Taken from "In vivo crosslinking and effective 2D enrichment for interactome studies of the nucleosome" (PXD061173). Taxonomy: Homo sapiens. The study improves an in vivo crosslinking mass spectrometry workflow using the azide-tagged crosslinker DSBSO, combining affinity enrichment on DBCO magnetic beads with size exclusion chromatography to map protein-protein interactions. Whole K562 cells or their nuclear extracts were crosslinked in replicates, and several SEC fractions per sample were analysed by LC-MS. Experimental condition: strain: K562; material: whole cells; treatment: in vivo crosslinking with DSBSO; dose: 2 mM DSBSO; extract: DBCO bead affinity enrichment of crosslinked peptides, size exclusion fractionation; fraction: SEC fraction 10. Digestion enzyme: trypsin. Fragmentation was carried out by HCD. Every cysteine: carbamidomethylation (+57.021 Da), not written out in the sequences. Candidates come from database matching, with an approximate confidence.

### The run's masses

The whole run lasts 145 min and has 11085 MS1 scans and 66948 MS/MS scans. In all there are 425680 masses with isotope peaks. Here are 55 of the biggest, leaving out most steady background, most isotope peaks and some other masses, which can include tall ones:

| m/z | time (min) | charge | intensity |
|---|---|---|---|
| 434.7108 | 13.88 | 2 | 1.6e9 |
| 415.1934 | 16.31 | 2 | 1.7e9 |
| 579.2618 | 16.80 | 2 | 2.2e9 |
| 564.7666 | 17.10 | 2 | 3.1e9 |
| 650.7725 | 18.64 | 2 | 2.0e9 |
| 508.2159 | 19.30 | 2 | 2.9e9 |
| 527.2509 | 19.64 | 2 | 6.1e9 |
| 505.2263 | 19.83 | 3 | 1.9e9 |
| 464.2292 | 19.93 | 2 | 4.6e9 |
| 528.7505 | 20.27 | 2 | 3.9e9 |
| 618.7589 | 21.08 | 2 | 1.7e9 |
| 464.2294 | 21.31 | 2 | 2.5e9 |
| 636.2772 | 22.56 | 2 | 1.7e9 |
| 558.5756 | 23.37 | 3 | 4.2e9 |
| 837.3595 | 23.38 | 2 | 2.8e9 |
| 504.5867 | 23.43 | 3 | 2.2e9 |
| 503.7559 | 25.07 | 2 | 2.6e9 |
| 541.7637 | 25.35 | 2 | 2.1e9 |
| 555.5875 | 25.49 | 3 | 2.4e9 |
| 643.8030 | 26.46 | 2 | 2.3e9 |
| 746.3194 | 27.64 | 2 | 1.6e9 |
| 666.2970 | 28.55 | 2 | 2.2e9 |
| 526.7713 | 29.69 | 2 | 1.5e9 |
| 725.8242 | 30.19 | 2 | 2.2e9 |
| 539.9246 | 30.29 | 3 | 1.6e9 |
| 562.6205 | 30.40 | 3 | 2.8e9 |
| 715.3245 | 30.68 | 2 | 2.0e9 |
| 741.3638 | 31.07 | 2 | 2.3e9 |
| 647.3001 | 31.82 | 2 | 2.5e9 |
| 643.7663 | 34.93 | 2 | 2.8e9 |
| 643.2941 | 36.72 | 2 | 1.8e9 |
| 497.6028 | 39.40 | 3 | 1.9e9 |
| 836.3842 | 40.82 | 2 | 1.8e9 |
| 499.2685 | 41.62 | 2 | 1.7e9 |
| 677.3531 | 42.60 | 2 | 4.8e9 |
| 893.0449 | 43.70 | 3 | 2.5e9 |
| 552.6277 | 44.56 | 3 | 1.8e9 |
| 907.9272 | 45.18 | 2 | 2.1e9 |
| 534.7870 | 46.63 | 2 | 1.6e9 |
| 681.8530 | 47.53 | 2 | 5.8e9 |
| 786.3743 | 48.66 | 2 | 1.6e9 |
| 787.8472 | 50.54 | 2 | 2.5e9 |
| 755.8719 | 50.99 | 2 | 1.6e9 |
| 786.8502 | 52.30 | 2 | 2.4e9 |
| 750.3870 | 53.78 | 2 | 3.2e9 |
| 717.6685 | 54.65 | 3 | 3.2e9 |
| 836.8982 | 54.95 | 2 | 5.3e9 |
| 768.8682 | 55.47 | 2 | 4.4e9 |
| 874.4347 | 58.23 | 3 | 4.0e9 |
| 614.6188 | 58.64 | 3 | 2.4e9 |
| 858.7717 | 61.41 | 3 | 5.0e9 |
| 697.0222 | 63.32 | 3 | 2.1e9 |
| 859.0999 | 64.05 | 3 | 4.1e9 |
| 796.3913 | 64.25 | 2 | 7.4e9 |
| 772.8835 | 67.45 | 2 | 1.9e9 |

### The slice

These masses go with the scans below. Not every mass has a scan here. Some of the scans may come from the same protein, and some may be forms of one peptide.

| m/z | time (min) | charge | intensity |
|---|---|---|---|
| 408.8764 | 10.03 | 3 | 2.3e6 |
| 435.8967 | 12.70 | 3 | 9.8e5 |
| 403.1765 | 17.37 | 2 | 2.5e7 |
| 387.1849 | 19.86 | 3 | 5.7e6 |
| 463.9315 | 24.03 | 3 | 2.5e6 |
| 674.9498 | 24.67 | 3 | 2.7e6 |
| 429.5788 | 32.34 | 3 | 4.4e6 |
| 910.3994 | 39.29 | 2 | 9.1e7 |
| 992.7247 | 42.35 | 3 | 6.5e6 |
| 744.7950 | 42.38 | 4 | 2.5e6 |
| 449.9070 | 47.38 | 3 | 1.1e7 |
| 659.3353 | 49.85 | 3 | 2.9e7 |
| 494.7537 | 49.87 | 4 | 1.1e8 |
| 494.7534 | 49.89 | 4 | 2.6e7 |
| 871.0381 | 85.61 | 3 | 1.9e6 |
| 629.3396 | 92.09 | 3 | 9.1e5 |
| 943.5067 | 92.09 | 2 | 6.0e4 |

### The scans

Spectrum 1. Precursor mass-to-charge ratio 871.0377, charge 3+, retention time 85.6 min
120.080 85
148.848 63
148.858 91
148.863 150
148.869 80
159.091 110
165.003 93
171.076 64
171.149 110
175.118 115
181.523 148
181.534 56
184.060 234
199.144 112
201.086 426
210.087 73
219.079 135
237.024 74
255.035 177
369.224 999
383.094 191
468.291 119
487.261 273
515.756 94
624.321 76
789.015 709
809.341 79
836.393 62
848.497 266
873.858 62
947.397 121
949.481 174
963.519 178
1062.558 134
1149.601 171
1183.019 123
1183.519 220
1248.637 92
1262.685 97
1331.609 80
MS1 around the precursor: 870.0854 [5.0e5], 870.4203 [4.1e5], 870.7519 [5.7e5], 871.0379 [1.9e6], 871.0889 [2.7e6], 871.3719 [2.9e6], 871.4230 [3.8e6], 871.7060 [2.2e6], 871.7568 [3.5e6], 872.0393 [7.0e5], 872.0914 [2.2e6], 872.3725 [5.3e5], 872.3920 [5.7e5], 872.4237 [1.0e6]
Likeliest peptide: DMPGGFLFEGLSDDEDDFHPNTR (probable)
From: Ubiquitin-like protein 7 (UBL7, Q96S82)
Fragment annotation: 175.12: y1 | 487.26: y4 | 624.32: y5 | 809.34: y14++ | 873.86: y15++ | 947.40: y16++ | 1183.02: y21++ | 789.02: y21+++ | 219.08: a2 | 120.08: imm F | 1183.52: y21++ isotope

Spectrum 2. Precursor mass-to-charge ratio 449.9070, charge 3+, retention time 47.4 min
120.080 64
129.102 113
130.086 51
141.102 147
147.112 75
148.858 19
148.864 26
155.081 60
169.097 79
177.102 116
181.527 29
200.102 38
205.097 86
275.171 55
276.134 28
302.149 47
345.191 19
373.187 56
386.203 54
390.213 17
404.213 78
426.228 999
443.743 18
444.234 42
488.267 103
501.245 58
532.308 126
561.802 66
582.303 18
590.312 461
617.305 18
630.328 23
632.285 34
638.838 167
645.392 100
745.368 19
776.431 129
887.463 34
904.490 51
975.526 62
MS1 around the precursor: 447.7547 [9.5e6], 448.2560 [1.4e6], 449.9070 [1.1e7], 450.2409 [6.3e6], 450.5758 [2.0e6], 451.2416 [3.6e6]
Likeliest peptide: APGFAQMLKEGAK (confident)
From: T-complex protein 1 subunit theta (CCT8, P50990)
Fragment annotation: 147.11: y1 | 275.17: y3 | 404.21: y4 | 532.31: y5 | 645.39: y6 | 776.43: y7 | 904.49: y8 | 975.53: y9 | 488.27: y9++ | 561.80: y10++ | 590.31: y11++ | 638.84: y12++ | 426.23: y12+++ | 169.10: b2 | 373.19: b4 | 129.10: y1-H2O | 130.09: y1-NH3 | 386.20: y4-H2O | 887.46: y8-NH3 | 443.74: y8-H2O++ | 630.33: y12-NH3++ | 141.10: a2 | 345.19: a4 | 444.23: precursor-NH3+++ | 155.08: int PG | 177.10: int GF-CO | 200.10: int AQ | 205.10: int GF | 276.13: int GFA | 302.15: int PGF | 501.25: int PGFAQ | 632.29: int PGFAQM | 120.08: imm F

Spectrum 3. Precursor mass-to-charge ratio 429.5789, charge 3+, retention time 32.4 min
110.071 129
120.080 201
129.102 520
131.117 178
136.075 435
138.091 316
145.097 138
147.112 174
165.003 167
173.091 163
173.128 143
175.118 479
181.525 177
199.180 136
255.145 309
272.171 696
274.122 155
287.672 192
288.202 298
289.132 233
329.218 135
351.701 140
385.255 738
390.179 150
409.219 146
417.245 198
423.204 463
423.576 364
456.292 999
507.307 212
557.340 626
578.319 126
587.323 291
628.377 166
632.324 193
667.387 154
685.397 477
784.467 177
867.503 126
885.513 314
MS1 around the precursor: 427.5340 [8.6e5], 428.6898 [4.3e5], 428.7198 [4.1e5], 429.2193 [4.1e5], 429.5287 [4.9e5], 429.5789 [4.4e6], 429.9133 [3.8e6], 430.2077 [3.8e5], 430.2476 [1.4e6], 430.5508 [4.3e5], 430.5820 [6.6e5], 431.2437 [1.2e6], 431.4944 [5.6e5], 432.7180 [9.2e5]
Likeliest peptide: LCKTVGATALPR (confident)
From: T-complex protein 1 subunit theta (CCT8, P50990)
Fragment annotation: 175.12: y1 | 272.17: y2 | 385.26: y3 | 456.29: y4 | 557.34: y5 | 628.38: y6 | 685.40: y7 | 784.47: y8 | 885.51: y9 | 507.31: y10++ | 587.32: y11++ | 274.12: b2 | 255.15: y2-NH3 | 667.39: y7-H2O | 867.50: y9-H2O | 578.32: y11-H2O++ | 423.58: precursor-H2O+++ | 145.10: int AT-CO | 173.09: int AT | 289.13: int CK | 329.22: int KTV | 390.18: int CKT

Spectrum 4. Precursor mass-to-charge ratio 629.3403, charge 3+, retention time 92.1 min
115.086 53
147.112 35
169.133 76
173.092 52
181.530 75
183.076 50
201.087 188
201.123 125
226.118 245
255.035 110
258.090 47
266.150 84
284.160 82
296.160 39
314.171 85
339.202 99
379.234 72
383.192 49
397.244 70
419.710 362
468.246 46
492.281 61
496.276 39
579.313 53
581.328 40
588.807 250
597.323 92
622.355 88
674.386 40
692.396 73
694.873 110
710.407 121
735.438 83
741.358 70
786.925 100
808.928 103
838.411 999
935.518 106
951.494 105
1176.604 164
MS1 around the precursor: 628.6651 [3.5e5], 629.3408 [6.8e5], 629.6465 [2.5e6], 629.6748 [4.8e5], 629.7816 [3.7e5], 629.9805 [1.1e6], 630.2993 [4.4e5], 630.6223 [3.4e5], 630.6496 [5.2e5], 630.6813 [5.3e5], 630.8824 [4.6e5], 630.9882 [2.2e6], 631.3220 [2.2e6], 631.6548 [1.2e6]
Likeliest peptide: EALPVSLPQIPCLSSFK (confident)
From: Probable ATP-dependent RNA helicase DDX20 (DDX20, Q9UHI6)
Fragment annotation: 147.11: y1 | 468.25: y4 | 581.33: y5 | 741.36: y6 | 838.41: y7 | 419.71: y7++ | 951.49: y8 | 1176.60: y10 | 588.81: y10++ | 786.93: y14++ | 201.09: b2 | 314.17: b3 | 597.32: b6 | 710.41: b7 | 935.52: b9 | 183.08: b2-H2O | 296.16: b3-H2O | 492.28: b5-H2O | 579.31: b6-H2O | 692.40: b7-H2O | 173.09: a2 | 201.12: int SL | 226.12: int PQ | 258.09: int PC | 266.15: int PVS-H2O | 284.16: int PVS | 339.20: int LPQ | 397.24: int LPVS | 622.36: int PVSLPQ

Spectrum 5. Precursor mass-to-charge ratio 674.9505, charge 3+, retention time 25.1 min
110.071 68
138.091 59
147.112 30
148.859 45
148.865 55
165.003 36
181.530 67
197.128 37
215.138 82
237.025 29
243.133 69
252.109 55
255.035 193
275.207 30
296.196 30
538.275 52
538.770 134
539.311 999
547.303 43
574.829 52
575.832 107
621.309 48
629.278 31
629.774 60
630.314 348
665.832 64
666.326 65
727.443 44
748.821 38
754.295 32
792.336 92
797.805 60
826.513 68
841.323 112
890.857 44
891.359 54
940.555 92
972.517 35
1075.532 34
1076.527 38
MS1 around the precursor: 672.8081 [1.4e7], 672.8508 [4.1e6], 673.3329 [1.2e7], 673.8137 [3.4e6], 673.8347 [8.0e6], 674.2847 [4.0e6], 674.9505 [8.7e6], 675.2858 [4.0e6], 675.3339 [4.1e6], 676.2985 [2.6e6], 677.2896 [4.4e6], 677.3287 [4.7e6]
Likeliest peptide: ELVSSSSSGSDSDS[Phospho]EVDKK (unlikely) or ELVSSS[Phospho]SSGSDSDSEVDKK (unlikely) or ELVSSSSSGSDS[Phospho]DSEVDKK (unlikely) or ELVSSSSSGS[Phospho]DSDSEVDKK (unlikely)
Same sequence; the site is what is uncertain.
From: Activated RNA polymerase II transcriptional coactivator p15 (SUB1, P53999), if the peptide is right
Fragment annotation for the first candidate: 147.11: y1 | 275.21: y2 | 754.30: y14++ | 797.81: y15++ | 841.32: y16++ | 890.86: y17++ | 243.13: b2 | 748.82: y15-H3PO4++ | 792.34: y16-H3PO4++ | 215.14: a2 | 891.36: y17++ isotope

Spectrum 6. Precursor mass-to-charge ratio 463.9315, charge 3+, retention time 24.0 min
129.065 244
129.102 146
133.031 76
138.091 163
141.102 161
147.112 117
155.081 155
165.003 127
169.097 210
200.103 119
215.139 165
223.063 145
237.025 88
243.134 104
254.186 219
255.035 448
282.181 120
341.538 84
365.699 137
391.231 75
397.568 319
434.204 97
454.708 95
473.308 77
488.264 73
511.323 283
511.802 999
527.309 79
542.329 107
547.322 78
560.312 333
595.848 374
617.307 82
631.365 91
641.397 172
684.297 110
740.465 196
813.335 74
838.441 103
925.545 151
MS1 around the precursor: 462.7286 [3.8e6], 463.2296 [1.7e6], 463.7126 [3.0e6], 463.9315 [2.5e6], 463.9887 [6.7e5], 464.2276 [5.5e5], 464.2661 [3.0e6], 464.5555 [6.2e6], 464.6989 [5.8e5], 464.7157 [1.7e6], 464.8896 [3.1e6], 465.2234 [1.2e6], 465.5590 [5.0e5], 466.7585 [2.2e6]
Likeliest peptide: GAAPAPPGKTGPAVAK (probable)
From: Treacle protein (TCOF1, Q13428)
Fragment annotation: 147.11: y1 | 542.33: y6 | 925.55: y10 | 511.80: y11++ | 547.32: y12++ | 595.85: y13++ | 397.57: y13+++ | 631.37: y14++ | 129.07: b2 | 200.10: b3 | 129.10: y1-H2O | 365.70: b9-NH3++

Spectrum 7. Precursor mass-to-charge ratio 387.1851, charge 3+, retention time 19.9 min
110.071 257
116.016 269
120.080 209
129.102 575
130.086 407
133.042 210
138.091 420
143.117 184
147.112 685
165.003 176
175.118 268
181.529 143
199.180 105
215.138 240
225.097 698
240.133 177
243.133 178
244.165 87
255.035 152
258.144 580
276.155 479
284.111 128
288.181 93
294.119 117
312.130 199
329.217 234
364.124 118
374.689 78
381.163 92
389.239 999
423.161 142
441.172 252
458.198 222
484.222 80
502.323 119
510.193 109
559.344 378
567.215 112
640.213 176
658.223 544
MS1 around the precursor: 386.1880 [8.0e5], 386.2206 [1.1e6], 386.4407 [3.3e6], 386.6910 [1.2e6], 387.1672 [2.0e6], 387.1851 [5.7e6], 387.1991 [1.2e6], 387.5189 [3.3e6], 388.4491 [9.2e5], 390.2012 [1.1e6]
Likeliest peptide: SHSECGIIEK (confident)
From: Probable ATP-dependent RNA helicase DDX20 (DDX20, Q9UHI6)
Fragment annotation: 147.11: y1 | 276.16: y2 | 389.24: y3 | 502.32: y4 | 559.34: y5 | 225.10: b2 | 312.13: b3 | 441.17: b4 | 658.22: b6 | 129.10: y1-H2O | 130.09: y1-NH3 | 258.14: y2-H2O | 294.12: b3-H2O | 423.16: b4-H2O | 640.21: b6-H2O | 215.14: int IE-CO | 243.13: int IE | 110.07: imm H | 133.04: imm C(cam)

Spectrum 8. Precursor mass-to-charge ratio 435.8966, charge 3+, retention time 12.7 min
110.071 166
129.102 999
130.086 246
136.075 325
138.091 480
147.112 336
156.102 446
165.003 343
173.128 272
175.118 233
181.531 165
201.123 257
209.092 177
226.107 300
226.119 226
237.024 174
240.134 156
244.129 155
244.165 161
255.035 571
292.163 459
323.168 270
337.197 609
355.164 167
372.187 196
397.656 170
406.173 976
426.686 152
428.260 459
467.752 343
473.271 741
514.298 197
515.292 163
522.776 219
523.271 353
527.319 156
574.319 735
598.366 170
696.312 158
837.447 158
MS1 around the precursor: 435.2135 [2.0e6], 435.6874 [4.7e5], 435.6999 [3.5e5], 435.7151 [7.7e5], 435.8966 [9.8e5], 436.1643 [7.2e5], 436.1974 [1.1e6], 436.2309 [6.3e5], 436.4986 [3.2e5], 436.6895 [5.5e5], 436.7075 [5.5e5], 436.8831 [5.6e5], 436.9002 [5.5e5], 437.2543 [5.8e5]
Likeliest peptide: DKQPYEQKAAK (probable)
From: High mobility group protein B2 (HMGB2, P26583)
Fragment annotation: 147.11: y1 | 837.45: y7 | 467.75: y8++ | 244.13: b2 | 372.19: b3 | 129.10: y1-H2O | 130.09: y1-NH3 | 201.12: y2-NH3 | 522.78: y9-H2O++ | 523.27: y9-NH3++ | 226.12: b2-H2O | 355.16: b3-NH3 | 136.08: imm Y

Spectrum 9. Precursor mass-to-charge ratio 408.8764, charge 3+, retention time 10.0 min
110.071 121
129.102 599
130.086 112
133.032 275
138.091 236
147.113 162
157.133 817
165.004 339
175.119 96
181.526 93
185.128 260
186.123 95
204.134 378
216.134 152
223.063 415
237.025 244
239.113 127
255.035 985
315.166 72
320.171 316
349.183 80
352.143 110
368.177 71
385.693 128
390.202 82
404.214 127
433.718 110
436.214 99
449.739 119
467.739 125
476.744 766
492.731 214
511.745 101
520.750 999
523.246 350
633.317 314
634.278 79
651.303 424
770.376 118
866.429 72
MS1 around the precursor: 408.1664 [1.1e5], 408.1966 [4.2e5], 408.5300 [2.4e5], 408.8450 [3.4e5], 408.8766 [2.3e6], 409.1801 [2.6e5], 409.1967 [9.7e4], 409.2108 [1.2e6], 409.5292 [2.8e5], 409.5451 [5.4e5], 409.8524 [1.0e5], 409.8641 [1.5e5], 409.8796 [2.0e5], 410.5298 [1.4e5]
Likeliest peptide: ALSSSKQSSSSR (confident)
From: Activated RNA polymerase II transcriptional coactivator p15 (SUB1, P53999)
Fragment annotation: 175.12: y1 | 349.18: y3 | 436.21: y4 | 523.25: y5 | 651.30: y6 | 390.20: y7++ | 866.43: y8 | 433.72: y8++ | 520.75: y10++ | 185.13: b2 | 634.28: y6-NH3 | 511.75: y10-H2O++ | 157.13: a2

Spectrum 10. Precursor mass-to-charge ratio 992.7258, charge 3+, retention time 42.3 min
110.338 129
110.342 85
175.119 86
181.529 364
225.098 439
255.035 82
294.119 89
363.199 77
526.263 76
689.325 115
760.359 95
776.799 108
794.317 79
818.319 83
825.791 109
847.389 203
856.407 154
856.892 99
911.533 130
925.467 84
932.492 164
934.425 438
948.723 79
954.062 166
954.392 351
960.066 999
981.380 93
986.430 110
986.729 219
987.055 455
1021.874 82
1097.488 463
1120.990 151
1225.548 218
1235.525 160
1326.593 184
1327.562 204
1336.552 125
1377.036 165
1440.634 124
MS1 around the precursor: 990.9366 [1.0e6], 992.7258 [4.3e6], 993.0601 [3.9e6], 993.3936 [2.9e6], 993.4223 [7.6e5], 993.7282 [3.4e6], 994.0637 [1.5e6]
Likeliest peptide: SHS[Phospho]DNDRPNCSWNTQYSSAYYTSR (probable) or S[Phospho]HSDNDRPNCSWNTQYSSAYYTSR (unlikely)
Same sequence; the site is what is uncertain.
From: Isoform 3 of Serine/arginine-rich splicing factor 10 (SRSF10, O75494-3)
Fragment annotation for the first candidate: 175.12: y1 | 363.20: y3 | 526.26: y4 | 689.33: y5 | 760.36: y6 | 847.39: y7 | 934.43: y8 | 1097.49: y9 | 1225.55: y10 | 1326.59: y11 | 1440.63: y12 | 1120.99: y18++ | 1235.53: y20++ | 225.10: b2 | 825.79: b13++ | 1021.87: b16++ | 294.12: b3-H3PO4 | 794.32: b7-H3PO4 | 776.80: b13-H3PO4++ | 960.07: precursor-H3PO4+++ | 986.73: precursor-H2O+++ | 987.06: precursor-NH3+++

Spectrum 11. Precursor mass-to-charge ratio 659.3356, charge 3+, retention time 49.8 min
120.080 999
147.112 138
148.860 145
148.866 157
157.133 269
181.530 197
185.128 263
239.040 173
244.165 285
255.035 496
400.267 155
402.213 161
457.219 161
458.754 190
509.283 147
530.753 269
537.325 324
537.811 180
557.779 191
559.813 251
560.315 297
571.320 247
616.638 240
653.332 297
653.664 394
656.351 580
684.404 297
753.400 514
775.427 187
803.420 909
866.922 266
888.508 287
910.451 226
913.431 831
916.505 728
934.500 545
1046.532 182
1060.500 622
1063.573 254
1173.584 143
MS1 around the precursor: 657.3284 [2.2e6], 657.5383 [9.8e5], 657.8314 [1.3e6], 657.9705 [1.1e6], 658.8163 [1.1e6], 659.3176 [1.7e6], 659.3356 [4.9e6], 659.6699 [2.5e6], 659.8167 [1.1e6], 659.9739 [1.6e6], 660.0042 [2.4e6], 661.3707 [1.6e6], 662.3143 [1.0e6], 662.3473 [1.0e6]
Likeliest peptide: RPPSAFFLFCSEHRPK (confident)
From: High mobility group protein B2 (HMGB2, P26583)
Fragment annotation: 147.11: y1 | 244.17: y2 | 400.27: y3 | 537.33: y4 | 753.40: y6 | 913.43: y7 | 457.22: y7++ | 1060.50: y8 | 530.75: y8++ | 1173.58: y9 | 910.45: y15++ | 509.28: b5 | 656.35: b6 | 803.42: b7 | 402.21: b7++ | 916.51: b8 | 458.75: b8++ | 1063.57: b9 | 866.92: b14++ | 775.43: a7 | 888.51: a8 | 653.33: precursor-H2O+++ | 653.66: precursor-NH3+++ | 120.08: imm F

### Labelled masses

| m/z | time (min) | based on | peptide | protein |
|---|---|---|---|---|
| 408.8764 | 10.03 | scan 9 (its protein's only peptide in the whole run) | ALSSSKQSSSSR | SUB1 (rests on one peptide) |
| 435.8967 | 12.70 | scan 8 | DKQPYEQKAAK | HMGB2 |
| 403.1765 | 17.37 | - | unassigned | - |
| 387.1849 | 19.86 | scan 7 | SHSECGIIEK | DDX20 |
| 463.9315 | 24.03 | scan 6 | GAAPAPPGKTGPAVAK | TCOF1 |
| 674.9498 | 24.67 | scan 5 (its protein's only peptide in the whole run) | ELVSSSSSGSDSDS[Phospho]EVDKK (only a guess) | SUB1, if the peptide is right (rests on one peptide) |
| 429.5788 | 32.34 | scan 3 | LCKTVGATALPR | CCT8 |
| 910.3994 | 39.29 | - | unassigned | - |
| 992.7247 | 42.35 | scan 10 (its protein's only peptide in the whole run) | SHS[Phospho]DNDRPNCSWNTQYSSAYYTSR (site uncertain) | SRSF10 (rests on one peptide) |
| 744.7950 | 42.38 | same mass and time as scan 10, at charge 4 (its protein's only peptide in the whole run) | SHS[Phospho]DNDRPNCSWNTQYSSAYYTSR (site uncertain) | SRSF10 (rests on one peptide) |
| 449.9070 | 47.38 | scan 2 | APGFAQMLKEGAK | CCT8 |
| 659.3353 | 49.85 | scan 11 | RPPSAFFLFCSEHRPK | HMGB2 |
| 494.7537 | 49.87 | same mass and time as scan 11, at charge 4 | RPPSAFFLFCSEHRPK | HMGB2 |
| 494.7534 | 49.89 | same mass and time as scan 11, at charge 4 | RPPSAFFLFCSEHRPK | HMGB2 |
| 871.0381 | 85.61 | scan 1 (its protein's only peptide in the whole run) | DMPGGFLFEGLSDDEDDFHPNTR | UBL7 (rests on one peptide) |
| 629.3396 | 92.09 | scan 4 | EALPVSLPQIPCLSSFK | DDX20 |
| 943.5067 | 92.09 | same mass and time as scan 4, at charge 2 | EALPVSLPQIPCLSSFK | DDX20 |

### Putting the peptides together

- Scans 2 and 3: 2 peptides of T-complex protein 1 subunit theta (CCT8, P50990). These scans cover residues 8-20 and 324-335 of its 548 residues.
- Scans 4 and 7: 2 peptides of Probable ATP-dependent RNA helicase DDX20 (DDX20, Q9UHI6). These scans cover residues 520-529 and 566-582 of its 824 residues.
- Scans 8 and 11: 2 peptides of High mobility group protein B2 (HMGB2, P26583). These scans cover residues 97-112 and 140-150 of its 209 residues.